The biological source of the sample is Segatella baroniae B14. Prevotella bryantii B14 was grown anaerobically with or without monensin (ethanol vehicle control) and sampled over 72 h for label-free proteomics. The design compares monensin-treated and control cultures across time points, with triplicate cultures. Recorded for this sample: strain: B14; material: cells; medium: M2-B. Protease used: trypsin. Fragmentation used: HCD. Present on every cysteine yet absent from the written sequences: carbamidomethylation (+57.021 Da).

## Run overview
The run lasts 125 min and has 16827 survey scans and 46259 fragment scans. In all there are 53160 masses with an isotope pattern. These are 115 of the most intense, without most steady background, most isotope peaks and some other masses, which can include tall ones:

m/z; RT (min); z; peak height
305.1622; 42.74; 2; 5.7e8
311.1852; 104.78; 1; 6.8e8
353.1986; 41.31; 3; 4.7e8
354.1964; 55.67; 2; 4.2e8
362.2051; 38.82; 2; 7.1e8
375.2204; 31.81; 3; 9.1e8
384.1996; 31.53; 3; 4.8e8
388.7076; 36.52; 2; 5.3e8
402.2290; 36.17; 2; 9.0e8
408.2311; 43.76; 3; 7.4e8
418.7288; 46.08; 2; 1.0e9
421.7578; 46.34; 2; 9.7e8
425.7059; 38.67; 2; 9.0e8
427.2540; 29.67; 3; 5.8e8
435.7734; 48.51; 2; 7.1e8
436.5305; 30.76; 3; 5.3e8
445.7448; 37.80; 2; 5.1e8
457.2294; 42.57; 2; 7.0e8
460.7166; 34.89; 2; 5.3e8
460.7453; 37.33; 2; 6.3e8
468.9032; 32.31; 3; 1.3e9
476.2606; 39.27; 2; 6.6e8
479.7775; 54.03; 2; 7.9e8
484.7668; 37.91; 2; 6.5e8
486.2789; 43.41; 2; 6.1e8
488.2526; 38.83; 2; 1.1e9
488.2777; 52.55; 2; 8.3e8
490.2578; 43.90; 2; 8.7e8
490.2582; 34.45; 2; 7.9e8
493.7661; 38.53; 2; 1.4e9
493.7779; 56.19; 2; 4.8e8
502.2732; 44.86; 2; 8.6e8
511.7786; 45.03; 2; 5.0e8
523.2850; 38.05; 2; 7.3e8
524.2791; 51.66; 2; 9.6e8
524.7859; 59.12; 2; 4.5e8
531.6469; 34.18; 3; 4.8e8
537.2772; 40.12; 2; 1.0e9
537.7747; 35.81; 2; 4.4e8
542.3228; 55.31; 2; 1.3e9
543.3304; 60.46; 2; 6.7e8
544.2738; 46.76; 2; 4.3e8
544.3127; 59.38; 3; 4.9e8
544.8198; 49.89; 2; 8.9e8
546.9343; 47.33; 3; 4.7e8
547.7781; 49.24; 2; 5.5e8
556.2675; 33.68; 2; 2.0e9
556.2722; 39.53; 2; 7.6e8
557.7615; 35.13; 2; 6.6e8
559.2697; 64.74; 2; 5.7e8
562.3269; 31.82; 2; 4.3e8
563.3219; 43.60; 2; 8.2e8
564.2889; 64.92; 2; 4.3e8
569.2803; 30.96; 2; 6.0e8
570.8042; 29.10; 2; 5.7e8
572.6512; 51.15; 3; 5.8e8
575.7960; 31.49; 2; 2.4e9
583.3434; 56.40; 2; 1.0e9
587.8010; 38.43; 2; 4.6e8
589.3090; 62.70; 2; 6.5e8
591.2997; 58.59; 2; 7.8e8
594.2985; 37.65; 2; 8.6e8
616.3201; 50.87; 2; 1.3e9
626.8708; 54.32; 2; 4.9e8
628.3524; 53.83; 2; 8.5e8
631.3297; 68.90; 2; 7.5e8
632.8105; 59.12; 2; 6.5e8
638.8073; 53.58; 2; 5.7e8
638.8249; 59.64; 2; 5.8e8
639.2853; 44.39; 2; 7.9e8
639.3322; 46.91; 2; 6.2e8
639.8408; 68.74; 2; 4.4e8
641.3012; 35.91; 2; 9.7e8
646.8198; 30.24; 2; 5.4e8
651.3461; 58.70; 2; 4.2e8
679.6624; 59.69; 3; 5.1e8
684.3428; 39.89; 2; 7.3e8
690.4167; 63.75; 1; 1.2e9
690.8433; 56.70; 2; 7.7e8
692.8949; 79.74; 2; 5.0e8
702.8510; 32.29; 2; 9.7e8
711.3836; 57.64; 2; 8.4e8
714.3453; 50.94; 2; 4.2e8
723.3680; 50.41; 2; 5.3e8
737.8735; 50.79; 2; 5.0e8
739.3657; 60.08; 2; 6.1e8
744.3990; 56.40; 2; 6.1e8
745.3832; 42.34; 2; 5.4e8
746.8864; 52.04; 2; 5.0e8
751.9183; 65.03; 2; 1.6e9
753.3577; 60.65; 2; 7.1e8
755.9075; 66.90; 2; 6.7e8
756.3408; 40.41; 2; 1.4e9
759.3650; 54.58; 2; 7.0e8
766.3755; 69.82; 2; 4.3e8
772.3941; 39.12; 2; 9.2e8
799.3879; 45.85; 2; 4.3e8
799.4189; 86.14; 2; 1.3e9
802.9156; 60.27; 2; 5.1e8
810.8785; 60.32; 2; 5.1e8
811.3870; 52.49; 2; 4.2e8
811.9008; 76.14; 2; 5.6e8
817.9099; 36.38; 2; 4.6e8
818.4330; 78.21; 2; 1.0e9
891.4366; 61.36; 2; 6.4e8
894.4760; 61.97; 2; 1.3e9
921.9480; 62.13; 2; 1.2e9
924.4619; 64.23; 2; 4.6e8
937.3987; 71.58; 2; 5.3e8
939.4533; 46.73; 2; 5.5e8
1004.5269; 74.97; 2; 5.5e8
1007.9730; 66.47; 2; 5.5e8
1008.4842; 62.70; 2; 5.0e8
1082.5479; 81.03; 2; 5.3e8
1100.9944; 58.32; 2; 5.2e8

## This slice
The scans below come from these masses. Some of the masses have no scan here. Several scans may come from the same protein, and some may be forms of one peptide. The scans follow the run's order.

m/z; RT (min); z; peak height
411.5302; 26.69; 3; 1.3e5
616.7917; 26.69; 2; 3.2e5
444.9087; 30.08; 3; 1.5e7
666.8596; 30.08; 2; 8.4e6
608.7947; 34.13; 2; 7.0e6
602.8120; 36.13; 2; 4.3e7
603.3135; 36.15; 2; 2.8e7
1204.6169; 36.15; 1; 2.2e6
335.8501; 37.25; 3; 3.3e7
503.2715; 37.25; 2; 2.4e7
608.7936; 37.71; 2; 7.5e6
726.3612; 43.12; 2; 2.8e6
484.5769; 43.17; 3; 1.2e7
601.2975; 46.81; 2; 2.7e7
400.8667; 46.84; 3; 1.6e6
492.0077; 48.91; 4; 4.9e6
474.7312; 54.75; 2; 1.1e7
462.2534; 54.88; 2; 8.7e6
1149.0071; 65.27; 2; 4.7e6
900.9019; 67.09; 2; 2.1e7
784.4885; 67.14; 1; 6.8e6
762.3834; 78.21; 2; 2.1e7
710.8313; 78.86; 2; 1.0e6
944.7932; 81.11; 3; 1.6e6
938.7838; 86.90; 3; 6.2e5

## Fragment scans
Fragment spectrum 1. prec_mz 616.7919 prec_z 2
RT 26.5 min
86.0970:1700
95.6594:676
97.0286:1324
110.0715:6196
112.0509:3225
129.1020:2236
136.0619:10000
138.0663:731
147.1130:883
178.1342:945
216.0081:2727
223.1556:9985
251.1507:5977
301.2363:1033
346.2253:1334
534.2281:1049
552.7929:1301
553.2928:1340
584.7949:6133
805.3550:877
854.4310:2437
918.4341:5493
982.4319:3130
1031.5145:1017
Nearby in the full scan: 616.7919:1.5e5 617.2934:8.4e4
Ion assignments: 147.1130: y1 +K; 982.4319: y8; 251.1507: b2 +HI; 129.1020: y1-H2O; 805.3550: y7-CH4SO; 918.4341: y8-CH4SO; 1031.5145: y9-CH4SO; 346.2253: b3-H2O; 223.1556: a2; 584.7949: parent-CH4SO++; 86.0970: imm L/I; 110.0715: imm H
Best match: HILDQM(ox)QM(ox)GK
ID confidence: tentative, 60%

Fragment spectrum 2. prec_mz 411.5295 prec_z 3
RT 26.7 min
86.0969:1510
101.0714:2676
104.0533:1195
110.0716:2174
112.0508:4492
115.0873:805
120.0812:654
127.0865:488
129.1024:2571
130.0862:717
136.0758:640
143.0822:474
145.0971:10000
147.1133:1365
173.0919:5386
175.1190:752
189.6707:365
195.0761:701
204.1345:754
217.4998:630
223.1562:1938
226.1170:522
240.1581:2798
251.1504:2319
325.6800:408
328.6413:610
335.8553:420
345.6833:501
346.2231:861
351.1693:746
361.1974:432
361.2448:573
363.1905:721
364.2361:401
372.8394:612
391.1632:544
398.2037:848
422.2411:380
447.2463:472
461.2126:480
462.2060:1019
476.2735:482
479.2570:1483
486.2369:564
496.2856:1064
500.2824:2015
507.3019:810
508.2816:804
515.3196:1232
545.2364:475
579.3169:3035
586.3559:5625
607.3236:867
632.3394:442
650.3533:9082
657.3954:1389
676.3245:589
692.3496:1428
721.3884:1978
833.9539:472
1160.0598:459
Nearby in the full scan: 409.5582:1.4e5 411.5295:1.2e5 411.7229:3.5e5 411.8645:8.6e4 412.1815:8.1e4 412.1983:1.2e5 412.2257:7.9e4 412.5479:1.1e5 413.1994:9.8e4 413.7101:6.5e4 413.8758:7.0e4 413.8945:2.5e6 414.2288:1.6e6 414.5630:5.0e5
Ion assignments: 147.1133: y1 +K; 204.1345: y2 +G; 351.1693: y3 +M(ox); 251.1504: b2 +HI; 364.2361: b3 +L; 479.2570: b4 +D; 607.3236: b5 +Q; 129.1024: y1-H2O; 130.0862: y1-NH3; 462.2060: y4-NH3; 346.2231: b3-H2O; 223.1562: a2; 86.0969: imm L/I; 101.0714: imm Q; 104.0533: imm M; 110.0716: imm H
Best match: HILDQM(ox)QM(ox)GK
ID confidence: confident, 99%
Probable second peptide in the scan: TAAAM(ox)TLK/2 at m/z 411.72, with 173.0919: b2; 361.2448: y3; 508.2816: y4; 579.3169: y5; 650.3533: y6; 721.3884: y7

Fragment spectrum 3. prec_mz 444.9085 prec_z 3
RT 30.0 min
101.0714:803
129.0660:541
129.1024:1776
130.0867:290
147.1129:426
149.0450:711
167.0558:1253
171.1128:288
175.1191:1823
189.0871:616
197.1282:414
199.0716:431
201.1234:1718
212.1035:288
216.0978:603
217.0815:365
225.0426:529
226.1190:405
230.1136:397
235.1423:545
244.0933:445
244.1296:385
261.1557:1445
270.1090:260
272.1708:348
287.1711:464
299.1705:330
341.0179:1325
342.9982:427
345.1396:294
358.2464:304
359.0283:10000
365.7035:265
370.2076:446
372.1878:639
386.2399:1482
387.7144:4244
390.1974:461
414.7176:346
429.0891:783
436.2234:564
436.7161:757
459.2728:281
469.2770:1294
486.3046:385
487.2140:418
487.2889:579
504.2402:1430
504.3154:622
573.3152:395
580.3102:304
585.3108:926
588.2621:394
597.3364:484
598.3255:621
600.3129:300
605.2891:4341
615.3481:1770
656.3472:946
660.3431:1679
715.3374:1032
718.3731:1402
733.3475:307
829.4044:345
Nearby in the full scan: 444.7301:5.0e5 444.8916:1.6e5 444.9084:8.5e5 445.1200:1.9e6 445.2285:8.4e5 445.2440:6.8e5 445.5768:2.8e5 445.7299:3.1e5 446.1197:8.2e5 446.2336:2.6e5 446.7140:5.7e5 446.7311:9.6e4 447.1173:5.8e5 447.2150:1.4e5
Ion assignments: 147.1129: y1 +K; 261.1557: y2 +N; 390.1974: y3 +E; 504.2402: y4 +N; 605.2891: y5 +T; 718.3731: y6 +I; 287.1711: b3 +KSA; 386.2399: b4 +V; 487.2889: b5 +T; 615.3481: b6 +Q; 129.1024: y1-H2O; 130.0867: y1-NH3; 244.1296: y2-NH3; 372.1878: y3-H2O; 487.2140: y4-NH3; 588.2621: y5-NH3; 829.4044: y7-NH3; 414.7176: y7-H2O++; 469.2770: b5-H2O; 235.1423: b5-H2O++; 597.3364: b6-H2O; 598.3255: b6-NH3; 299.1705: b6-H2O++; 358.2464: a4; 345.1396: internal TNE; 101.0714: imm Q
Best match: KSAVTQITNENK
ID confidence: confident, 99%

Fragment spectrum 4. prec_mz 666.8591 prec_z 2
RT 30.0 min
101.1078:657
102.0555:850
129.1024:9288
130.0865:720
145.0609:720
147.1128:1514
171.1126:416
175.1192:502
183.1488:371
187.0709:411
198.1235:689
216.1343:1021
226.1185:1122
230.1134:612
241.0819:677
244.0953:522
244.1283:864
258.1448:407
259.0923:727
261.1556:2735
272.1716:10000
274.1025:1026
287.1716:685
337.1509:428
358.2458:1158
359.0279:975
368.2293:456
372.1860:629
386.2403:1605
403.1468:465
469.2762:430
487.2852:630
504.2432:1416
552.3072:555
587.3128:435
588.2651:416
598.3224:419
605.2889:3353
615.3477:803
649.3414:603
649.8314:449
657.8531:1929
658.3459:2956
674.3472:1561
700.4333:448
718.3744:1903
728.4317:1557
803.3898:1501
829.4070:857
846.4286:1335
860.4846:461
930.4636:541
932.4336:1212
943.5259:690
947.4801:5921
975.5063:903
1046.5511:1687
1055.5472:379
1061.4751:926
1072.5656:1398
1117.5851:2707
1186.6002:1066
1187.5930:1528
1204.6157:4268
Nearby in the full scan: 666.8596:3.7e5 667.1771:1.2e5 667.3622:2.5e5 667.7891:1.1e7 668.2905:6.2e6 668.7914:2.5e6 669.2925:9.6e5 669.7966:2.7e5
The same neutral mass as scan 3, at another charge and at about the same time. Recurring here: scan 3's b4, b5, b6, y1, y2, y4, y5 and y6.
Ion assignments: 147.1128: y1 +K; 261.1556: y2 +N; 504.2432: y4 +NE; 605.2889: y5 +T; 718.3744: y6 +I; 846.4286: y7 +Q; 947.4801: y8 +T; 1046.5511: y9 +V; 1117.5851: y10 +A; 1204.6157: y11 +S; 216.1343: b2 +KS; 287.1716: b3 +A; 386.2403: b4 +V; 487.2852: b5 +T; 615.3477: b6 +Q; 728.4317: b7 +I; 943.5259: b9 +TN; 1072.5656: b10 +E; 1186.6002: b11 +N; 129.1024: y1-H2O; 130.0865: y1-NH3; 244.1283: y2-NH3; 372.1860: y3-H2O; 588.2651: y5-NH3; 829.4070: y7-NH3; 1187.5930: y11-NH3; 198.1235: b2-H2O; 368.2293: b4-H2O; 469.2762: b5-H2O; 598.3224: b6-NH3; 1055.5472: b10-NH3; 101.1078: a1; 358.2458: a4; 700.4333: a7; 657.8531: parent-H2O++; 658.3459: parent-NH3++; 171.1126: internal AV; 230.1134: internal TQ; 244.0953: internal NE; 258.1448: internal SAV; 102.0555: imm E
Best match: KSAVTQITNENK
ID confidence: confident, 99%
Probable second peptide in the scan: SGEEEESTVDPR/2 at m/z 667.79, with 145.0609: b2; 175.1192: y1; 272.1716: y2; 274.1025: b3; 403.1468: b4; 587.3128: y5; 674.3472: y6; 803.3898: y7; 932.4336: y8; 1061.4751: y9

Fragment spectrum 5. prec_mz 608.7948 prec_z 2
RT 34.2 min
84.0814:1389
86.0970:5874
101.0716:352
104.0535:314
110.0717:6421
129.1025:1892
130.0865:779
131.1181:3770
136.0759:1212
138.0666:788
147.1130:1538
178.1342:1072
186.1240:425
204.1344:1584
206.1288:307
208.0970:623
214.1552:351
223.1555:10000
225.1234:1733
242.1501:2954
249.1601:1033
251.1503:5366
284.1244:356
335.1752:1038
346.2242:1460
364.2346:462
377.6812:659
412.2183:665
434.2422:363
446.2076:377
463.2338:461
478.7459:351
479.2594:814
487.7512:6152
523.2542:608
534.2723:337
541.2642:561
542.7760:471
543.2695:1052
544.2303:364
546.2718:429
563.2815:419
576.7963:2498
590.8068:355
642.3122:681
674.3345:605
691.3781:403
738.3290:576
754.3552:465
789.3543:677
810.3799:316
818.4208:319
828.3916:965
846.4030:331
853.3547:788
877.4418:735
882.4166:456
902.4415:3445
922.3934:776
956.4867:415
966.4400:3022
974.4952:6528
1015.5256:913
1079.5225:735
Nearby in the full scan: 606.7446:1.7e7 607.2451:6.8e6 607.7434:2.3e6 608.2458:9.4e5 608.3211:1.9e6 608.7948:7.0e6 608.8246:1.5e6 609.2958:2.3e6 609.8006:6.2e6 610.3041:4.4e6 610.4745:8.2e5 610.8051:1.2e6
Compared with scan 2, the neutral mass is about 15.99 Da lighter. Shared peaks include that scan's b2, b3, b4, y1 and y2. Shifted by that mass: scan 2's y3 to 335.1752.
Ion assignments: 147.1130: y1 +K; 204.1344: y2 +G; 335.1752: y3 +M; 463.2338: y4 +Q; 738.3290: y6 +QM(ox); 853.3547: y7 +D; 966.4400: y8 +L; 1079.5225: y9 +I; 251.1503: b2 +HI; 364.2346: b3 +L; 479.2594: b4 +D; 754.3552: b6 +QM(ox); 377.6812: b6++; 882.4166: b7 +Q; 129.1025: y1-H2O; 130.0865: y1-NH3; 186.1240: y2-H2O; 446.2076: y4-NH3; 546.2718: y5-CH4SO; 674.3345: y6-CH4SO; 789.3543: y7-CH4SO; 902.4415: y8-CH4SO; 1015.5256: y9-CH4SO; 346.2242: b3-H2O; 818.4208: b7-CH4SO; 223.1555: a2; 576.7963: parent-CH4SO++; 84.0814: imm K-NH3; 86.0970: imm L/I; 101.0716: imm Q; 104.0535: imm M; 110.0717: imm H
Best match: HILDQM(ox)QMGK
ID confidence: confident, 99%
Probable second peptide in the scan: LQPGEKETWK/2 at m/z 608.32, with 242.1501: b2; 434.2422: y3; 563.2815: y4; 691.3781: y5; 877.4418: y7; 974.4952: y8

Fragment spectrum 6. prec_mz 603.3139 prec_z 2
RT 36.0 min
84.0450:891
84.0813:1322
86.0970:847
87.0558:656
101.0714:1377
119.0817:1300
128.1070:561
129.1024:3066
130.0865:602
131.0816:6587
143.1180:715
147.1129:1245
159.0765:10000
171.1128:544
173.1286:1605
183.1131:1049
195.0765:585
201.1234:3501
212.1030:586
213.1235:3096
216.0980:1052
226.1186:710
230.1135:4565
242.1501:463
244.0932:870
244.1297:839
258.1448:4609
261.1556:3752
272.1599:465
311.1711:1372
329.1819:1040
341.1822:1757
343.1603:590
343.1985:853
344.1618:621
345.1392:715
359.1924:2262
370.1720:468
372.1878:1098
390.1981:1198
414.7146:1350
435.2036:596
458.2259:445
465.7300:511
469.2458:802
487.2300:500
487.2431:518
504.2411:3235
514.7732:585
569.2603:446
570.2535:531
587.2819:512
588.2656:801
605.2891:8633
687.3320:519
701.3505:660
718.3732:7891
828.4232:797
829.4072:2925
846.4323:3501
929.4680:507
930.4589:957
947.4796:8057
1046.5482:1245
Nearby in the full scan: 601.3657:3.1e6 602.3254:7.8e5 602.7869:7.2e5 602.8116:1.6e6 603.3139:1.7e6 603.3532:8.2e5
Ion assignments: 147.1129: y1 +K; 261.1556: y2 +N; 390.1981: y3 +E; 504.2411: y4 +N; 605.2891: y5 +T; 718.3732: y6 +I; 846.4323: y7 +Q; 947.4796: y8 +T; 1046.5482: y9 +V; 159.0765: b2 +SA; 258.1448: b3 +V; 359.1924: b4 +T; 129.1024: y1-H2O; 130.0865: y1-NH3; 244.1297: y2-NH3; 372.1878: y3-H2O; 587.2819: y5-H2O; 588.2656: y5-NH3; 701.3505: y6-NH3; 828.4232: y7-H2O; 829.4072: y7-NH3; 414.7146: y7-H2O++; 929.4680: y8-H2O; 930.4589: y8-NH3; 465.7300: y8-NH3++; 514.7732: y9-H2O++; 341.1822: b4-H2O; 469.2458: b5-H2O; 131.0816: a2; 143.1180: internal AV-CO; 171.1128: internal AV; 173.1286: internal VT-CO; 183.1131: internal VT-H2O; 201.1234: internal VT; 212.1030: internal TQ-H2O; 216.0980: internal TN; 230.1135: internal TQ; 242.1501: internal QI; 244.0932: internal NE; 272.1599: internal AVT; 311.1711: internal VTQ-H2O; 329.1819: internal VTQ; 343.1985: internal TQI; 345.1392: internal TNE; 458.2259: internal ITNE; 84.0450: imm E-H2O; 84.0813: imm K-NH3; 86.0970: imm L/I; 87.0558: imm N; 101.0714: imm Q
Best match: SAVTQITNENK picked at isotope +1
ID confidence: confident, 99%

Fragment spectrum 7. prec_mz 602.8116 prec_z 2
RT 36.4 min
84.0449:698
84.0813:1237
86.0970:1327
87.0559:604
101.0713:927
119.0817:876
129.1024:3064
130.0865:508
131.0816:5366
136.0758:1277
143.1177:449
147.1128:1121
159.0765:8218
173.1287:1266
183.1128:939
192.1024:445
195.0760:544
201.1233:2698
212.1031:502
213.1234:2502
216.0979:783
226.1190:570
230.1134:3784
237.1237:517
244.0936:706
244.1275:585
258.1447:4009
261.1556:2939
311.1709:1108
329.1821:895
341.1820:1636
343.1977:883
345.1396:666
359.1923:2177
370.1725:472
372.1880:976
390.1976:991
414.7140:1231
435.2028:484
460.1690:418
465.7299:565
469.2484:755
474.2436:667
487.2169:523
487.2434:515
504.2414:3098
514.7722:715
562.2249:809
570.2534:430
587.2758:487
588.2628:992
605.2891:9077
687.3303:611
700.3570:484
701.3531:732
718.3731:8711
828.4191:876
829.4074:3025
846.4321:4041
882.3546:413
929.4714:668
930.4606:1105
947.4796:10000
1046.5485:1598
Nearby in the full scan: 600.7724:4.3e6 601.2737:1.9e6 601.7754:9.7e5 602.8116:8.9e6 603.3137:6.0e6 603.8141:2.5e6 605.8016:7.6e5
Compared with scan 4, this peptide measures about 128.10 Da lighter. The peaks in common include scan 4's y1, y2, y4, y5, y6, y7, y8 and y9. Moved by the same mass: scan 4's b3 to 159.0765 (b2 here), b4 to 258.1447 (b3 here), b5 to 359.1923 (b4 here).
Ion assignments: 147.1128: y1 +K; 261.1556: y2 +N; 390.1976: y3 +E; 504.2414: y4 +N; 605.2891: y5 +T; 718.3731: y6 +I; 846.4321: y7 +Q; 947.4796: y8 +T; 474.2436: y8++; 1046.5485: y9 +V; 159.0765: b2 +SA; 258.1447: b3 +V; 359.1923: b4 +T; 129.1024: y1-H2O; 130.0865: y1-NH3; 244.1275: y2-NH3; 372.1880: y3-H2O; 487.2169: y4-NH3; 587.2758: y5-H2O; 588.2628: y5-NH3; 700.3570: y6-H2O; 701.3531: y6-NH3; 828.4191: y7-H2O; 829.4074: y7-NH3; 414.7140: y7-H2O++; 929.4714: y8-H2O; 930.4606: y8-NH3; 465.7299: y8-NH3++; 514.7722: y9-H2O++; 341.1820: b4-H2O; 131.0816: a2; 173.1287: internal VT-CO; 183.1128: internal VT-H2O; 201.1233: internal VT; 212.1031: internal TQ-H2O; 216.0979: internal TN; 230.1134: internal TQ; 244.0936: internal NE; 311.1709: internal VTQ-H2O; 329.1821: internal VTQ; 343.1977: internal TQI; 345.1396: internal TNE; 84.0449: imm E-H2O; 84.0813: imm K-NH3; 86.0970: imm L/I; 87.0559: imm N; 101.0713: imm Q
Best match: SAVTQITNENK
ID confidence: confident, 99%

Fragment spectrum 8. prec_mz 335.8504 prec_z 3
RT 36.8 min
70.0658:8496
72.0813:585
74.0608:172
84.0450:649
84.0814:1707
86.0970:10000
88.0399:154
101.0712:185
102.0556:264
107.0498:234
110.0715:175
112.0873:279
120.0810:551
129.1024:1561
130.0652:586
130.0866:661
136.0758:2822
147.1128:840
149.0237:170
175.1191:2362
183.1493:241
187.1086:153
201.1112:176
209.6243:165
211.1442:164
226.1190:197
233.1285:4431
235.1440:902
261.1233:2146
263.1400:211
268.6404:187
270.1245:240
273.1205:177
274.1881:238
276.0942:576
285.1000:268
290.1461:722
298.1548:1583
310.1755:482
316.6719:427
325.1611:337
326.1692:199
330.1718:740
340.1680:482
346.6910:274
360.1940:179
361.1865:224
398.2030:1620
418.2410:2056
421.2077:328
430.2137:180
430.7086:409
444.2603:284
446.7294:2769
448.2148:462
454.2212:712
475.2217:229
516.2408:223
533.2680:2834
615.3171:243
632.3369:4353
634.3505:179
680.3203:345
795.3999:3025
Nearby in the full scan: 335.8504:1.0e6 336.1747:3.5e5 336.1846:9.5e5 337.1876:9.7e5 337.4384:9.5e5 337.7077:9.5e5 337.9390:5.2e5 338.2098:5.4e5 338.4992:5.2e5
Ion assignments: 175.1191: y1 +R; 290.1461: y2 +D; 418.2410: y3 +K; 209.6243: y3++; 533.2680: y4 +D; 632.3369: y5 +V; 316.6719: y5++; 795.3999: y6 +Y; 398.2030: y6++; 446.7294: y7++ +P; 298.1548: y7+++; 211.1442: b2 +LP; 273.1205: y2-NH3; 201.1112: y3-NH3++; 516.2408: y4-NH3; 183.1493: a2; 330.1718: parent-NH3+++; 233.1285: internal PY-CO; 235.1440: internal YV-CO; 261.1233: internal PY; 263.1400: internal YV; 360.1940: internal PYV; 475.2217: internal PYVD; 70.0658: imm P; 72.0813: imm V; 84.0814: imm K-NH3; 86.0970: imm L/I; 88.0399: imm D; 112.0873: imm R-NH3; 136.0758: imm Y
Best match: LPYVDKDR
ID confidence: confident, 99%

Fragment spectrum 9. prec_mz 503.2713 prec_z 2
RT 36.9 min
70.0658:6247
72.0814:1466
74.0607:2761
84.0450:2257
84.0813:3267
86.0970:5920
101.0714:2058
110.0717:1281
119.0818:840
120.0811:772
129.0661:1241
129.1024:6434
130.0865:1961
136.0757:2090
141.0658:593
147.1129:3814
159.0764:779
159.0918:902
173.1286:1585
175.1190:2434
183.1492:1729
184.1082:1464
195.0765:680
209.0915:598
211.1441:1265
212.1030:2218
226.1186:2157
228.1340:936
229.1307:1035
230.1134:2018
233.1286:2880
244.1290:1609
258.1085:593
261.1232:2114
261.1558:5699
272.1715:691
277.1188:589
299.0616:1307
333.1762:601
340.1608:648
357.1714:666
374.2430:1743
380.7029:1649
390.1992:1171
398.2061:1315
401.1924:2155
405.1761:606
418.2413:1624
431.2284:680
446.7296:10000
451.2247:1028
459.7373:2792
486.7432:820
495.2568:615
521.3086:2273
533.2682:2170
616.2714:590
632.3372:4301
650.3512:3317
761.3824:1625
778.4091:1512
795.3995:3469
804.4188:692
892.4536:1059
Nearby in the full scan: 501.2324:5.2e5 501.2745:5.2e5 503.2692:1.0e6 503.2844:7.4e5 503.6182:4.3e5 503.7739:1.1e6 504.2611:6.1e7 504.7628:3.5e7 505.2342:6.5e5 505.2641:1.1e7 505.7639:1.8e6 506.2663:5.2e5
The same neutral mass as scan 8, in a different charge state and at about the same time. Shared peaks include that scan's b2, y1, y3, y4, y5, y6, y6++ and y7++.
Ion assignments: 175.1190: y1 +R; 418.2413: y3 +KD; 533.2682: y4 +D; 632.3372: y5 +V; 795.3995: y6 +Y; 398.2061: y6++; 892.4536: y7 +P; 446.7296: y7++; 211.1441: b2 +LP; 183.1492: a2; 70.0658: imm P; 72.0814: imm V; 84.0813: imm K-NH3; 86.0970: imm L/I; 136.0757: imm Y
Best match: LPYVDKDR
ID confidence: confident, 99%
Probable second peptide in the scan: AGTQEFINK/2 at m/z 504.26, with 129.0661: b2; 147.1129: y1; 230.1134: b3; 261.1558: y2; 374.2430: y3; 521.3086: y4; 650.3512: y5; 778.4091: y6

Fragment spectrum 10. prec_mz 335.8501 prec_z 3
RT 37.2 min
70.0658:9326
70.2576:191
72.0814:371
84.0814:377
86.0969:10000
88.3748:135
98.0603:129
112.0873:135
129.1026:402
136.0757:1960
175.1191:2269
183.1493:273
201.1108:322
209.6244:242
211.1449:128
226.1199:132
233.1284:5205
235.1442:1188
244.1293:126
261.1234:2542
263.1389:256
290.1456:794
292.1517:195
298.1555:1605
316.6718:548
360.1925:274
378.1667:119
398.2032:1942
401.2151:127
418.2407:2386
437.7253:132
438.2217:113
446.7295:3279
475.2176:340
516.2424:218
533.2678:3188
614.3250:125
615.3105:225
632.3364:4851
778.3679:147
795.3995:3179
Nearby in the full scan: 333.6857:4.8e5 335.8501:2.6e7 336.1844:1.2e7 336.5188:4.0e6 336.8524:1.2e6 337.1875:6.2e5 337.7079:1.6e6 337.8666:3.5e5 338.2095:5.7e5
The same neutral mass as scan 9, in a different charge state and at about the same time. The peaks in common include scan 9's b2, y1, y3, y4, y5, y6, y6++ and y7++.
Ion assignments: 175.1191: y1 +R; 290.1456: y2 +D; 418.2407: y3 +K; 209.6244: y3++; 533.2678: y4 +D; 632.3364: y5 +V; 316.6718: y5++; 795.3995: y6 +Y; 398.2032: y6++; 446.7295: y7++ +P; 298.1555: y7+++; 211.1449: b2 +LP; 401.2151: y3-NH3; 201.1108: y3-NH3++; 516.2424: y4-NH3; 614.3250: y5-H2O; 615.3105: y5-NH3; 778.3679: y6-NH3; 437.7253: y7-H2O++; 183.1493: a2; 233.1284: internal PY-CO; 235.1442: internal YV-CO; 244.1293: internal DK; 261.1234: internal PY; 263.1389: internal YV; 360.1925: internal PYV; 378.1667: internal YVD; 475.2176: internal PYVD; 70.0658: imm P; 72.0814: imm V; 84.0814: imm K-NH3; 86.0969: imm L/I; 112.0873: imm R-NH3; 136.0757: imm Y
Best match: LPYVDKDR
ID confidence: confident, 99%

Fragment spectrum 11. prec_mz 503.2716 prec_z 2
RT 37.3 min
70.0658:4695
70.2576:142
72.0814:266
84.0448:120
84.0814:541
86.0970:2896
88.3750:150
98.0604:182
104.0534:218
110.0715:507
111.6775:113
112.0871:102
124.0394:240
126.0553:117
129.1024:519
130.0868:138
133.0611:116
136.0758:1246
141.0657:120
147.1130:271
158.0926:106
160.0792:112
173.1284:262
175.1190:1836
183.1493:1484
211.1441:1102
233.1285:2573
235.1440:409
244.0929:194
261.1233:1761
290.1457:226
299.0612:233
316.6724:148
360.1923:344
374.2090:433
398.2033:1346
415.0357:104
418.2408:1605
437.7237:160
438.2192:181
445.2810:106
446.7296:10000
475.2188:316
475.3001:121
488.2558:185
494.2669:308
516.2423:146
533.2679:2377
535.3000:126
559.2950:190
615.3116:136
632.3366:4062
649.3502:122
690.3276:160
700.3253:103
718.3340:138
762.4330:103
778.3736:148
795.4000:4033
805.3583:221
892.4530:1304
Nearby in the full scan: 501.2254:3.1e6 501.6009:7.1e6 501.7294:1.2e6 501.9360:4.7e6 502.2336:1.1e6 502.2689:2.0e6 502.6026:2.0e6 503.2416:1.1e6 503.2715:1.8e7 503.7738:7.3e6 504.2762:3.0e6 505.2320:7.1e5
Same neutral mass as scan 10, in a different charge state and at about the same time. Recurring here: scan 10's y2, y3, y4, y5, y5++, y6, y6++ and y7++.
Ion assignments: 175.1190: y1 +R; 290.1457: y2 +D; 418.2408: y3 +K; 533.2679: y4 +D; 632.3366: y5 +V; 316.6724: y5++; 795.4000: y6 +Y; 398.2033: y6++; 892.4530: y7 +P; 446.7296: y7++; 211.1441: b2 +LP; 374.2090: b3 +Y; 158.0926: y1-NH3; 516.2423: y4-NH3; 615.3116: y5-NH3; 778.3736: y6-NH3; 437.7237: y7-H2O++; 438.2192: y7-NH3++; 183.1493: a2; 494.2669: parent-H2O++; 233.1285: internal PY-CO; 261.1233: internal PY; 360.1923: internal PYV; 475.2188: internal PYVD; 70.0658: imm P; 72.0814: imm V; 84.0814: imm K-NH3; 86.0970: imm L/I; 112.0871: imm R-NH3; 136.0758: imm Y
Best match: LPYVDKDR
ID confidence: confident, 99%

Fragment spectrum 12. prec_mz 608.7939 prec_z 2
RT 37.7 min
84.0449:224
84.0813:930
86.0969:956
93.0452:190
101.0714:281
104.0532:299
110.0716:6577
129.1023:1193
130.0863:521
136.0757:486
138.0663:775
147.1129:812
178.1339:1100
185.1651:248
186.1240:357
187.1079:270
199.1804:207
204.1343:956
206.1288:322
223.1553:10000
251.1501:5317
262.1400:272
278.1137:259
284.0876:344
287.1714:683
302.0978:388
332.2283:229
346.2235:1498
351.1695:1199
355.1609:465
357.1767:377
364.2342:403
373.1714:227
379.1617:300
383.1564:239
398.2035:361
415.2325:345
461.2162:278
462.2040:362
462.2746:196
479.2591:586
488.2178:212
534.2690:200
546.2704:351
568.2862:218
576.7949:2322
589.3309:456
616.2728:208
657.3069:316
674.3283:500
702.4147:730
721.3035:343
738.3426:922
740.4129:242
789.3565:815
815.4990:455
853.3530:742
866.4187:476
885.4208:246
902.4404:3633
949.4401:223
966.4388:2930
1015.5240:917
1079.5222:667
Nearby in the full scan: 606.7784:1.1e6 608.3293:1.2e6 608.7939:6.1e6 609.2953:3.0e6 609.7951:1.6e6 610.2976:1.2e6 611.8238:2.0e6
The same precursor as scan 5, but 4 min later. A modification may sit on another residue here, which would move the fragments between the two sites. Shared peaks include that scan's b2, b3, b4, y1, y2, y7, y8 and y9.
Ion assignments: 147.1129: y1 +K; 204.1343: y2 +G; 351.1695: y3 +M(ox); 853.3530: y7; 966.4388: y8 +L; 1079.5222: y9 +I; 251.1501: b2 +HI; 364.2342: b3 +L; 479.2591: b4 +D; 866.4187: b7 +QMQ; 129.1023: y1-H2O; 130.0863: y1-NH3; 186.1240: y2-H2O; 187.1079: y2-NH3; 287.1714: y3-CH4SO; 415.2325: y4-CH4SO; 461.2162: y4-H2O; 462.2040: y4-NH3; 546.2704: y5-CH4SO; 674.3283: y6-CH4SO; 721.3035: y6-NH3; 789.3565: y7-CH4SO; 902.4404: y8-CH4SO; 1015.5240: y9-CH4SO; 346.2235: b3-H2O; 223.1553: a2; 576.7949: parent-CH4SO++; 357.1767: internal LDQ; 488.2178: internal LDQM; 84.0449: imm Q-NH3; 84.0813: imm K-NH3; 86.0969: imm L/I; 101.0714: imm Q; 104.0532: imm M; 110.0716: imm H
Best match: HILDQMQM(ox)GK
ID confidence: confident, 99%
Probable second peptide in the scan: EGDVIIAADGKK/2 at m/z 608.33, with 302.0978: b3; 332.2283: y3; 589.3309: y6; 702.4147: y7; 815.4990: y8

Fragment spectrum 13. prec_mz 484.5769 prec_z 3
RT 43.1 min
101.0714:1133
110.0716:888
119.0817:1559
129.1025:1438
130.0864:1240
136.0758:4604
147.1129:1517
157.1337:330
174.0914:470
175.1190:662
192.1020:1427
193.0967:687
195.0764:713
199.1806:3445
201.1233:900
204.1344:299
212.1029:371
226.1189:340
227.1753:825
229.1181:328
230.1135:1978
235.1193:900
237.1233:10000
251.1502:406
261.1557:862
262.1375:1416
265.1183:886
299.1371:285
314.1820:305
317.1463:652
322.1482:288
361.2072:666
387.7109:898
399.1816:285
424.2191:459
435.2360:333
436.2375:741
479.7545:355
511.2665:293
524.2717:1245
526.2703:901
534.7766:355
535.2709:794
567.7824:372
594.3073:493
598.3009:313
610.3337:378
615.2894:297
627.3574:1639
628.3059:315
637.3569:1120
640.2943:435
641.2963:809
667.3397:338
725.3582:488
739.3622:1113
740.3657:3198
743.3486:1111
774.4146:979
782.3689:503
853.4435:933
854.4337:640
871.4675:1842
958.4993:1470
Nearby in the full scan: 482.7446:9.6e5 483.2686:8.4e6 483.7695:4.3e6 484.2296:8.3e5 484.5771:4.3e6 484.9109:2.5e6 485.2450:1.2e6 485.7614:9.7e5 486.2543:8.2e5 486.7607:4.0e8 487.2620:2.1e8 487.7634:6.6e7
Ion assignments: 147.1129: y1 +K; 262.1375: y2 +D; 361.2072: y3 +V; 524.2717: y4 +Y; 637.3569: y5 +L; 774.4146: y6 +H; 387.7109: y6++; 871.4675: y7 +P; 436.2375: y7++; 958.4993: y8 +S; 479.7545: y8++; 594.3073: y10++ +TQ; 265.1183: b2 +TY; 129.1025: y1-H2O; 130.0864: y1-NH3; 854.4337: y7-NH3; 534.7766: y9-H2O++; 535.2709: y9-NH3++; 399.1816: b7-H2O++; 237.1233: a2; 212.1029: internal TQ-H2O; 230.1135: internal TQ; 235.1193: internal PH; 251.1502: internal HL; 299.1371: internal TQS-H2O; 317.1463: internal TQS; 322.1482: internal SPH; 435.2360: internal SPHL; 511.2665: internal PHLY; 610.3337: internal PHLYV; 725.3582: internal PHLYVD; 101.0714: imm Q; 110.0716: imm H; 136.0758: imm Y
Best match: TYTQSPHLYVDK
ID confidence: confident, 99%
Probable second peptide in the scan: IIVDTYGGK/2 at m/z 483.27, with 204.1344: y2; 227.1753: b2; 261.1557: y3; 424.2191: y4; 640.2943: y6; 739.3622: y7

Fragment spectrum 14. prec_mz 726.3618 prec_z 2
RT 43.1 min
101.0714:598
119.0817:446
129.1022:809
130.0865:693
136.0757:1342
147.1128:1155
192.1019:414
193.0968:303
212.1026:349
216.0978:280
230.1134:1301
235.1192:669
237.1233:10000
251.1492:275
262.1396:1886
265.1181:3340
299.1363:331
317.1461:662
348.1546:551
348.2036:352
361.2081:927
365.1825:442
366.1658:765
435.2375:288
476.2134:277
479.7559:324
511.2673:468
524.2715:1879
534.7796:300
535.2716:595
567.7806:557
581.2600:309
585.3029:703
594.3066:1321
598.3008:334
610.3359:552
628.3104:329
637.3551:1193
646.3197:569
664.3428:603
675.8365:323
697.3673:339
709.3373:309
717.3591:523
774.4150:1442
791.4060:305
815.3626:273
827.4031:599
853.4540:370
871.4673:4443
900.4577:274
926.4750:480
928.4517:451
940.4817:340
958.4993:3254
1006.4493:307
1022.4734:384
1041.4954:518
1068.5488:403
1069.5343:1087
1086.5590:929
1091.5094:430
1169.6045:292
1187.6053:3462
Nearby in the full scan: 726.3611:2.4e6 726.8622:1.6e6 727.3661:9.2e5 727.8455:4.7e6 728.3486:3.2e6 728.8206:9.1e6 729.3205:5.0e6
The same neutral mass as scan 13, in a different charge state and at about the same time. Recurring here: that scan's y3, y4, y5, y6, y7, y8, y8++ and y10++.
Ion assignments: 147.1128: y1 +K; 262.1396: y2 +D; 361.2081: y3 +V; 524.2715: y4 +Y; 637.3551: y5 +L; 774.4150: y6 +H; 871.4673: y7 +P; 958.4993: y8 +S; 479.7559: y8++; 1086.5590: y9 +Q; 1187.6053: y10 +T; 594.3066: y10++; 675.8365: y11++ +Y; 265.1181: b2 +TY; 366.1658: b3 +T; 581.2600: b5 +QS; 815.3626: b7 +PH; 928.4517: b8 +L; 1091.5094: b9 +Y; 129.1022: y1-H2O; 130.0865: y1-NH3; 853.4540: y7-H2O; 940.4817: y8-H2O; 1068.5488: y9-H2O; 1069.5343: y9-NH3; 534.7796: y9-H2O++; 535.2716: y9-NH3++; 1169.6045: y10-H2O; 585.3029: y10-H2O++; 348.1546: b3-H2O; 476.2134: b4-H2O; 237.1233: a2; 900.4577: a8; 717.3591: parent-H2O++; 212.1026: internal TQ-H2O; 216.0978: internal QS; 230.1134: internal TQ; 235.1192: internal PH; 251.1492: internal HL; 299.1363: internal TQS-H2O; 317.1461: internal TQS; 348.2036: internal PHL; 435.2375: internal SPHL; 511.2673: internal PHLY; 610.3359: internal PHLYV; 101.0714: imm Q; 136.0757: imm Y
Best match: TYTQSPHLYVDK
ID confidence: confident, 99%

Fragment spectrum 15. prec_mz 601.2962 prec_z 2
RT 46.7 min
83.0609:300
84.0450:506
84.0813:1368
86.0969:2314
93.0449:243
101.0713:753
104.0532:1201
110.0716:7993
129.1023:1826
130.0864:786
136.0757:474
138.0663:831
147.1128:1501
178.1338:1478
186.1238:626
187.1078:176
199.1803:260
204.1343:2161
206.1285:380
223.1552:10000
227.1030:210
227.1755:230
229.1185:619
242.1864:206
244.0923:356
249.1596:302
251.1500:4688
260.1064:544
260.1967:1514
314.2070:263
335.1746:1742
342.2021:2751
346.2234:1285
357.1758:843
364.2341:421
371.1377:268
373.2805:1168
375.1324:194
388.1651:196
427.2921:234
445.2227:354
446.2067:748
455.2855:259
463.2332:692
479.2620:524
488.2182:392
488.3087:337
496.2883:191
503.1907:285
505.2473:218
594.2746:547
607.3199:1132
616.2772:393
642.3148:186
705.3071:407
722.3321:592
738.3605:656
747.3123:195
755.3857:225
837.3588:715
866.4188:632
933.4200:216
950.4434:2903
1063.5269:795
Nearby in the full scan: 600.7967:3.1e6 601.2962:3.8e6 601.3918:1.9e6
Ion assignments: 147.1128: y1 +K; 204.1343: y2 +G; 335.1746: y3 +M; 463.2332: y4 +Q; 594.2746: y5 +M; 722.3321: y6 +Q; 837.3588: y7 +D; 950.4434: y8 +L; 1063.5269: y9 +I; 251.1500: b2 +HI; 364.2341: b3 +L; 479.2620: b4 +D; 607.3199: b5 +Q; 738.3605: b6 +M; 866.4188: b7 +Q; 129.1023: y1-H2O; 130.0864: y1-NH3; 186.1238: y2-H2O; 187.1078: y2-NH3; 445.2227: y4-H2O; 446.2067: y4-NH3; 705.3071: y6-NH3; 933.4200: y8-NH3; 346.2234: b3-H2O; 223.1552: a2; 199.1803: internal IL-CO; 227.1755: internal IL; 229.1185: internal LD; 244.0923: internal DQ; 260.1064: internal QM; 342.2021: internal ILD; 357.1758: internal LDQ; 375.1324: internal DQM; 388.1651: internal QMQ; 488.2182: internal LDQM; 503.1907: internal DQMQ; 84.0450: imm Q-NH3; 84.0813: imm K-NH3; 86.0969: imm L/I; 101.0713: imm Q; 104.0532: imm M; 110.0716: imm H
Best match: HILDQMQMGK picked at isotope +1
ID confidence: confident, 99%

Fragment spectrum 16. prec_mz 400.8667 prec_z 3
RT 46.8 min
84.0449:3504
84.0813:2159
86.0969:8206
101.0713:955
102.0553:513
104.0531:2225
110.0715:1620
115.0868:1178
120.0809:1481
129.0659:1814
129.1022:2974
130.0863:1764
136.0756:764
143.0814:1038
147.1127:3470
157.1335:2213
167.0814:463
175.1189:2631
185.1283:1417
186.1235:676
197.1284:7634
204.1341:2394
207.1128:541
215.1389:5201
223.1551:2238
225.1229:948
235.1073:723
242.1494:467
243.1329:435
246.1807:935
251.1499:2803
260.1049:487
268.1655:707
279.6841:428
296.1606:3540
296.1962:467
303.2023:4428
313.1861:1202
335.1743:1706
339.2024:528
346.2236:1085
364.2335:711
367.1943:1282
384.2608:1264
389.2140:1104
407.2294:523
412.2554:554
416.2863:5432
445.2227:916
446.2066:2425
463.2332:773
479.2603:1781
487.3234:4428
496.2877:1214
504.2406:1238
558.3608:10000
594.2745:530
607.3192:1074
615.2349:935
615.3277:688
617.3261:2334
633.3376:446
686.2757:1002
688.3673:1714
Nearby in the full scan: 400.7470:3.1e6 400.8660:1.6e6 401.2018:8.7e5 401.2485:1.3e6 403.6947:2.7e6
Compared with scan 12, the neutral mass is about 15.99 Da lighter. The peaks in common include that scan's b2, b3, b4, y1 and y2. Shifted by that mass: that scan's y3 to 335.1743.
Ion assignments: 147.1127: y1 +K; 204.1341: y2 +G; 335.1743: y3 +M; 463.2332: y4 +Q; 594.2745: y5 +M; 251.1499: b2 +HI; 364.2335: b3 +L; 479.2603: b4 +D; 607.3192: b5 +Q; 129.1022: y1-H2O; 130.0863: y1-NH3; 186.1235: y2-H2O; 445.2227: y4-H2O; 446.2066: y4-NH3; 346.2236: b3-H2O; 223.1551: a2; 84.0449: imm Q-NH3; 84.0813: imm K-NH3; 86.0969: imm L/I; 101.0713: imm Q; 104.0531: imm M; 110.0715: imm H
Best match: HILDQMQMGK
ID confidence: confident, 99%
Probable second peptide in the scan: EIAALGVK/2 at m/z 400.75, with 243.1329: b2; 246.1807: y2; 303.2023: y3; 416.2863: y4; 487.3234: y5; 558.3608: y6

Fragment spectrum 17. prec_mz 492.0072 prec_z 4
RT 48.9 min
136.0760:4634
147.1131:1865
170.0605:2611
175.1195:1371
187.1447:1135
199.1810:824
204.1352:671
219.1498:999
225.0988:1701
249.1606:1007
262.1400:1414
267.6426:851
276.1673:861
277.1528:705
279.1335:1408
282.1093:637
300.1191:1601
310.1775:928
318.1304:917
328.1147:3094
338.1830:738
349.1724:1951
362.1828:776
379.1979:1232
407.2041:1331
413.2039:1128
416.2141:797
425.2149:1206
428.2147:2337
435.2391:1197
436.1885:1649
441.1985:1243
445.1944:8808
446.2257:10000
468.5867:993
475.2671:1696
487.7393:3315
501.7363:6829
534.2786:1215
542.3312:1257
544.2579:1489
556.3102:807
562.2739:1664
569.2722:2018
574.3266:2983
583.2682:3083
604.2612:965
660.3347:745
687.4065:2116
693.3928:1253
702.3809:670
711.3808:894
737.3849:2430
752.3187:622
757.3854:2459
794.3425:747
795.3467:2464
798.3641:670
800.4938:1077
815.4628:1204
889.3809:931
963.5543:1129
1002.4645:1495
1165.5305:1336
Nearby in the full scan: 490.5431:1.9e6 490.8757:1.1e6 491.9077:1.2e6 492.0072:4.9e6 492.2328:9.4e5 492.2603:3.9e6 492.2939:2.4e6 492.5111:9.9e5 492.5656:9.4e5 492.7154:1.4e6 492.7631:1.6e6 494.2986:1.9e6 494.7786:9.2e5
Ion assignments: 147.1131: y1 +K; 262.1400: y2 +D; 349.1724: y3 +S; 446.2257: y4 +P; 574.3266: y5 +K; 687.4065: y6 +I; 800.4938: y7 +L; 963.5543: y8 +Y; 702.3809: y12++; 468.5867: y12+++; 225.0988: b2 +HS; 338.1830: b3 +I; 425.2149: b4 +S; 562.2739: b5 +H; 889.3809: b8 +PDD; 445.1944: b8++; 1002.4645: b9 +I; 501.7363: b9++; 1165.5305: b10 +Y; 583.2682: b10++; 428.2147: y4-H2O; 556.3102: y5-H2O; 407.2041: b4-H2O; 436.1885: b8-H2O++; 534.2786: a5; 249.1606: internal IY-CO; 277.1528: internal IY; 282.1093: internal PSD-H2O; 300.1191: internal PSD; 328.1147: internal PDD; 435.2391: internal ISHP; 441.1985: internal PDDI; 604.2612: internal PDDIY; 136.0760: imm Y
Best match: HSISHPDDIYLIKPSDK
ID confidence: confident, 99%

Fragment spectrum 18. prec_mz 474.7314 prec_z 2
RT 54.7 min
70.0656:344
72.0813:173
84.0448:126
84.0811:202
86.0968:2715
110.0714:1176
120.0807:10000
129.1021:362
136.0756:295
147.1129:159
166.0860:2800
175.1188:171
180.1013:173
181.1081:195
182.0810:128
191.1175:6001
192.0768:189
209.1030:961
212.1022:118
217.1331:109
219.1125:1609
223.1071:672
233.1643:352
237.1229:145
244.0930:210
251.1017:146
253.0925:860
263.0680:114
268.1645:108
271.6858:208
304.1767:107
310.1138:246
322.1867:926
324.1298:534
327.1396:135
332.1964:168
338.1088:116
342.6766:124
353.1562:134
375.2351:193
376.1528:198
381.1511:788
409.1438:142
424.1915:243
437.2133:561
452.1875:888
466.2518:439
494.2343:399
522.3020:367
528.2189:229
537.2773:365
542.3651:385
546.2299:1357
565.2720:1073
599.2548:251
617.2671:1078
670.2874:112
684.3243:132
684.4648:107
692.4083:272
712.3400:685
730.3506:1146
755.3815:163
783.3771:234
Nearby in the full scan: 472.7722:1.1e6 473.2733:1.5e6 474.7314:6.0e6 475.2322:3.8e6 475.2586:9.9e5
Ion assignments: 166.0860: y1 +F; 237.1229: y2 +A; 546.2299: y5 +HDG; 617.2671: y6 +A; 730.3506: y7 +I; 219.1125: b2 +AF; 332.1964: b3 +I; 712.3400: b7; 783.3771: b8 +A; 528.2189: y5-H2O; 599.2548: y6-H2O; 191.1175: a2; 755.3815: a8; 181.1081: internal AH-CO; 209.1030: internal AH; 244.0930: internal DGA; 253.0925: internal HD; 310.1138: internal HDG; 322.1867: internal IAH; 324.1298: internal AHD; 381.1511: internal AHDG; 437.2133: internal IAHD; 86.0968: imm L/I; 110.0714: imm H; 120.0807: imm F
Best match: AFIAHDGAF
ID confidence: confident, 98%

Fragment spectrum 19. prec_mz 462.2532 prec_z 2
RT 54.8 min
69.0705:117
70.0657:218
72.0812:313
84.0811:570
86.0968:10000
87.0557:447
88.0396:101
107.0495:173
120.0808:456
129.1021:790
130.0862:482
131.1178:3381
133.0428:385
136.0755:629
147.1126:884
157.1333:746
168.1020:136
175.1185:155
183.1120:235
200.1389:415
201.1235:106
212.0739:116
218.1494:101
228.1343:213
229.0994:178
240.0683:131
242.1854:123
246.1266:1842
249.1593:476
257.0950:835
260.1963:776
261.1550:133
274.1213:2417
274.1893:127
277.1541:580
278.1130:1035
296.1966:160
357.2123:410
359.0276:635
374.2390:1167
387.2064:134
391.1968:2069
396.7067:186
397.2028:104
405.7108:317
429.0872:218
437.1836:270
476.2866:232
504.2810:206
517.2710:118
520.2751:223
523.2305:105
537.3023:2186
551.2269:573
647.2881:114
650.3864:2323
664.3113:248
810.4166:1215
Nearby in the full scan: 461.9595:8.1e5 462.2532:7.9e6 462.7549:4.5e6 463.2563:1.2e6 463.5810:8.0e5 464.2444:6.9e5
Ion assignments: 147.1126: y1 +K; 260.1963: y2 +I; 374.2390: y3 +N; 537.3023: y4 +Y; 650.3864: y5 +I; 810.4166: y6 +C; 405.7108: y6++; 274.1213: b2 +LC; 387.2064: b3 +I; 664.3113: b5 +YN; 129.1021: y1-H2O; 130.0862: y1-NH3; 242.1854: y2-H2O; 357.2123: y3-NH3; 520.2751: y4-NH3; 397.2028: y6-NH3++; 647.2881: b5-NH3; 246.1266: a2; 200.1389: internal NI-CO; 228.1343: internal NI; 249.1593: internal IY-CO; 277.1541: internal IY; 278.1130: internal YN; 391.1968: internal IYN; 437.1836: internal CIY; 504.2810: internal IYNI; 551.2269: internal CIYN; 84.0811: imm K-NH3; 86.0968: imm L/I; 87.0557: imm N; 133.0428: imm C(cam); 136.0755: imm Y
Best match: LCIYNIK
ID confidence: confident, 99%

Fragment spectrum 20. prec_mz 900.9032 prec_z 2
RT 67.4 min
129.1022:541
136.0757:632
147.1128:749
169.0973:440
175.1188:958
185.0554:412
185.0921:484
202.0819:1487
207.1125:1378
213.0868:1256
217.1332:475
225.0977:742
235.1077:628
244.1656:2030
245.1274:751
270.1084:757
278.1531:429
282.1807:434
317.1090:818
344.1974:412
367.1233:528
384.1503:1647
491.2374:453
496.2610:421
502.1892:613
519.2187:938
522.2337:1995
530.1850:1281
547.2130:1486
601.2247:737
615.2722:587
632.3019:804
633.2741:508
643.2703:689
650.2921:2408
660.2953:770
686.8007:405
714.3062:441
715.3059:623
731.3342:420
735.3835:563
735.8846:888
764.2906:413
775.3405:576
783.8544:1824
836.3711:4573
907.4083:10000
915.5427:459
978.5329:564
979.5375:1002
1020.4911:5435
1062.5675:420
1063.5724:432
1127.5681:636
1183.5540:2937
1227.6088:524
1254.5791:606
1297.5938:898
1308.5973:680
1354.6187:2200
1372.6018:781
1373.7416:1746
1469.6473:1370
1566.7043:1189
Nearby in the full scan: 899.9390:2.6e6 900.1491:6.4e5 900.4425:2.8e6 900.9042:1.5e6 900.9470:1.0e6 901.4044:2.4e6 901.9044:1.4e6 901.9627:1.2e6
Ion assignments: 175.1188: y1 +R; 522.2337: y4 +SME; 650.2921: y5 +Q; 836.3711: y6 +W; 907.4083: y7 +A; 1020.4911: y8 +I; 1183.5540: y9 +Y; 1297.5938: y10 +N; 1354.6187: y11 +G; 1469.6473: y12 +D; 1566.7043: y13 +P; 783.8544: y13++; 235.1077: b2 +FS; 775.3405: y13-NH3++; 601.2247: b6-NH3; 764.2906: b7-NH3; 207.1125: a2; 185.0921: internal SP; 213.0868: internal PD; 270.1084: internal PDG; 384.1503: internal PDGN; 547.2130: internal PDGNY; 660.2953: internal PDGNYI; 136.0757: imm Y
Best match: FSPDGNYIAWQSMER
ID confidence: confident, 99%

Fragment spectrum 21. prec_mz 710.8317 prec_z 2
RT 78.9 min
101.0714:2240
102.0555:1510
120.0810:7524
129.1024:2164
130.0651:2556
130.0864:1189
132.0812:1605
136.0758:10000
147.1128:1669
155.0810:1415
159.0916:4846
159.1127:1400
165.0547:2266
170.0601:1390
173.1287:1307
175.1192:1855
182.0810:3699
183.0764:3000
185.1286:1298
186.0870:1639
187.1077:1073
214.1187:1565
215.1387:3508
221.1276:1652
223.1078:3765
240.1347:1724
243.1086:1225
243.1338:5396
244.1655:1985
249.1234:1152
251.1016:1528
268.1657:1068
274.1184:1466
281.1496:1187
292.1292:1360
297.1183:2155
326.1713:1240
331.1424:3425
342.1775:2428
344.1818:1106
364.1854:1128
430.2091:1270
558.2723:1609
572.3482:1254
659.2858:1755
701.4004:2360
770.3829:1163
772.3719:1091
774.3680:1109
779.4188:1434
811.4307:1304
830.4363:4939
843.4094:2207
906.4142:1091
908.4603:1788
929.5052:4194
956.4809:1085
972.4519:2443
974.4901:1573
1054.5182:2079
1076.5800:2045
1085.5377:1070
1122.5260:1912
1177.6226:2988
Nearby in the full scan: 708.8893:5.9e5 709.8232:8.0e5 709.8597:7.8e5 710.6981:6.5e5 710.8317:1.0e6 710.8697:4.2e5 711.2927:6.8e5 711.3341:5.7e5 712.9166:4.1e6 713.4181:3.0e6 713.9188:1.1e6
Ion assignments: 182.0810: y1 +Y; 281.1496: y2 +V; 331.1424: b3 +LGC; 430.2091: b4 +V; 558.2723: b6 +GA; 906.4142: b10; 774.3680: b8-H2O; 274.1184: internal SFG-H2O; 292.1292: internal SFG; 120.0810: imm F; 136.0758: imm Y
Best match: LGCVGASFGGFSVY
ID confidence: fairly confident, 90%

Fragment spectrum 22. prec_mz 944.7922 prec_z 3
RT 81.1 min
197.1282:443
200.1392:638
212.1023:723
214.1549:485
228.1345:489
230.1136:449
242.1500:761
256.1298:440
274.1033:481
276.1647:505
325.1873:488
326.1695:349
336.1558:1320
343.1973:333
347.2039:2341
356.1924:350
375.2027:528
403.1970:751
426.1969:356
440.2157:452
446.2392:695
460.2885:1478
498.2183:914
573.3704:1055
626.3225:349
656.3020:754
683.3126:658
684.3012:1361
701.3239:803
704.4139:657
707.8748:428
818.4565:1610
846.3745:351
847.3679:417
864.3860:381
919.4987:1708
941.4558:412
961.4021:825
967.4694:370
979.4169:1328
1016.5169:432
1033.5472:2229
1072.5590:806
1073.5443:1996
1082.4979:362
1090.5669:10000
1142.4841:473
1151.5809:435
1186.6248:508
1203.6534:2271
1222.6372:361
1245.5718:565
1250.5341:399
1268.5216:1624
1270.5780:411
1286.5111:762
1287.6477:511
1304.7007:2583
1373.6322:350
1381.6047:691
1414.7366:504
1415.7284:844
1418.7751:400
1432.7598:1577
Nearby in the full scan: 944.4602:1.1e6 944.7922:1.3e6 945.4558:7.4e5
Ion assignments: 276.1647: y2 +TR; 347.2039: y3 +A; 460.2885: y4 +I; 573.3704: y5 +L; 704.4139: y6 +M; 818.4565: y7 +N; 919.4987: y8 +T; 1033.5472: y9 +N; 1090.5669: y10 +G; 1203.6534: y11 +L; 1304.7007: y12 +T; 1432.7598: y13 +Q; 242.1500: b2 +QL; 343.1973: b3 +T; 701.3239: b6 +DGW; 864.3860: b7 +Y; 979.4169: b8 +D; 1142.4841: b9 +Y; 1016.5169: y9-NH3; 1072.5590: y10-H2O; 1073.5443: y10-NH3; 1186.6248: y11-NH3; 1414.7366: y13-H2O; 1415.7284: y13-NH3; 707.8748: y13-H2O++; 325.1873: b3-H2O; 326.1695: b3-NH3; 440.2157: b4-H2O; 498.2183: b5-NH3; 683.3126: b6-H2O; 684.3012: b6-NH3; 846.3745: b7-H2O; 847.3679: b7-NH3; 961.4021: b8-H2O; 1268.5216: b11-H2O; 1381.6047: b12-H2O; 214.1549: a2; 212.1023: internal QT-H2O; 230.1136: internal QT; 274.1033: internal TDG
Best match: QLTDGWYDYGSIQTLGNTNMLIATR picked at isotope +1
ID confidence: confident, 99%

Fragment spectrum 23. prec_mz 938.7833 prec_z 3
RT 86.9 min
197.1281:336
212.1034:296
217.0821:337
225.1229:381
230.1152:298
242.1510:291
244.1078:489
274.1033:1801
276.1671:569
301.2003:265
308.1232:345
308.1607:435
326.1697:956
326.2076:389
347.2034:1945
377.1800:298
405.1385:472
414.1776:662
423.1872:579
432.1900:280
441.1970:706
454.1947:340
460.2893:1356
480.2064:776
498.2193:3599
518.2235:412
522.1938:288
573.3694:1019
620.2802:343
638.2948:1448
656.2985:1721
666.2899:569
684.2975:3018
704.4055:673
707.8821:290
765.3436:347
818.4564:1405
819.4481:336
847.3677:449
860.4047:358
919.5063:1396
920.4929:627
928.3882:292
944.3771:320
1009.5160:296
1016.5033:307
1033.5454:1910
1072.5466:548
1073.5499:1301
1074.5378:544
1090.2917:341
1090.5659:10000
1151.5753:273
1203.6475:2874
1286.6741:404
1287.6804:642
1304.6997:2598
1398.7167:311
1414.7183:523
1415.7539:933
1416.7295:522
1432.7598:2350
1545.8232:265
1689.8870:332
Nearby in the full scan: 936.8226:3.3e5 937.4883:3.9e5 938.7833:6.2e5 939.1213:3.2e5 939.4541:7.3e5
Ion assignments: 276.1671: y2 +TR; 347.2034: y3 +A; 460.2893: y4 +I; 573.3694: y5 +L; 704.4055: y6 +M; 818.4564: y7 +N; 919.5063: y8 +T; 1033.5454: y9 +N; 1090.5659: y10 +G; 1203.6475: y11 +L; 1304.6997: y12 +T; 1432.7598: y13 +Q; 1545.8232: y14 +I; 1689.8870: y16 +GS; 225.1229: b2 +(pyro)-QL; 326.1697: b3 +T; 441.1970: b4 +D; 498.2193: b5 +G; 684.2975: b6 +W; 847.3677: b7 +Y; 1016.5033: y9-NH3; 1072.5466: y10-H2O; 1073.5499: y10-NH3; 1286.6741: y12-H2O; 1287.6804: y12-NH3; 707.8821: y13-H2O++; 308.1607: b3-H2O; 423.1872: b4-H2O; 480.2064: b5-H2O; 666.2899: b6-H2O; 944.3771: b8-H2O; 197.1281: a2; 656.2985: a6; 212.1034: internal QT-H2O; 217.0821: internal TD; 230.1152: internal QT; 242.1510: internal IQ; 244.1078: internal GW; 274.1033: internal TDG; 308.1232: internal YGS; 522.1938: internal DGWY
Best match: (pyro)-QLTDGWYDYGSIQTLGNTNMLIATR
ID confidence: confident, 99%

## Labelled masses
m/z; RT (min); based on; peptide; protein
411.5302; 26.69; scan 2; HILDQM(ox)QM(ox)GK; Prolyl oligopeptidase family protein (D8DWZ4)
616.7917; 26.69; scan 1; HILDQM(ox)QM(ox)GK (uncertain); Prolyl oligopeptidase family protein (D8DWZ4), if the peptide is right
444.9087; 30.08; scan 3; KSAVTQITNENK; Prolyl oligopeptidase family protein (D8DWZ4)
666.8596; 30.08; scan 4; KSAVTQITNENK; Prolyl oligopeptidase family protein (D8DWZ4)
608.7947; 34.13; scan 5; HILDQM(ox)QMGK; Prolyl oligopeptidase family protein (D8DWZ4)
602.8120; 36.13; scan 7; SAVTQITNENK; Prolyl oligopeptidase family protein (D8DWZ4)
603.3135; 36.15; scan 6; SAVTQITNENK picked at isotope +1; Prolyl oligopeptidase family protein (D8DWZ4)
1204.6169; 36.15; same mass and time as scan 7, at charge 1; SAVTQITNENK; Prolyl oligopeptidase family protein (D8DWZ4)
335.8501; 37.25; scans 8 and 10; LPYVDKDR; Prolyl oligopeptidase family protein (D8DWZ4)
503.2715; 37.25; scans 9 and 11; LPYVDKDR; Prolyl oligopeptidase family protein (D8DWZ4)
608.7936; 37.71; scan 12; HILDQMQM(ox)GK; Prolyl oligopeptidase family protein (D8DWZ4)
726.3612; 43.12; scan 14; TYTQSPHLYVDK; Prolyl oligopeptidase family protein (D8DWZ4)
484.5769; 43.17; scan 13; TYTQSPHLYVDK; Prolyl oligopeptidase family protein (D8DWZ4)
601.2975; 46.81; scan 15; HILDQMQMGK picked at isotope +1; Prolyl oligopeptidase family protein (D8DWZ4)
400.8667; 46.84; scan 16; HILDQMQMGK; Prolyl oligopeptidase family protein (D8DWZ4)
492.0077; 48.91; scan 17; HSISHPDDIYLIKPSDK; Prolyl oligopeptidase family protein (D8DWZ4)
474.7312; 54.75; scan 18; AFIAHDGAF; Prolyl oligopeptidase family protein (D8DWZ4)
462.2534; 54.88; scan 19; LCIYNIK; Prolyl oligopeptidase family protein (D8DWZ4)
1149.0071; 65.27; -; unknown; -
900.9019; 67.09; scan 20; FSPDGNYIAWQSMER; Prolyl oligopeptidase family protein (D8DWZ4)
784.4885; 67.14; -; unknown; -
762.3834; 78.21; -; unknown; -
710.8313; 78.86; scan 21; LGCVGASFGGFSVY; Prolyl oligopeptidase family protein (D8DWZ4)
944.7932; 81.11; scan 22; QLTDGWYDYGSIQTLGNTNMLIATR picked at isotope +1; Prolyl oligopeptidase family protein (D8DWZ4)
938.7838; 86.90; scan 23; (pyro)-QLTDGWYDYGSIQTLGNTNMLIATR; Prolyl oligopeptidase family protein (D8DWZ4)

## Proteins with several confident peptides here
- Scans 2, 3, 4, 5, 6, 7, 8, 9, 10, 11, 12, 13, 14, 15, 16, 17, 18, 19, 20, 21, 22 and 23: 11 peptides of Prolyl oligopeptidase family protein (PBR_2222, D8DWZ4, Segatella baroniae). These scans cover residues 288-302, 312-318, 368-409, 412-433, 538-559, 571-579 and 614-625 of its 695 residues. Scan 1 may belong here too.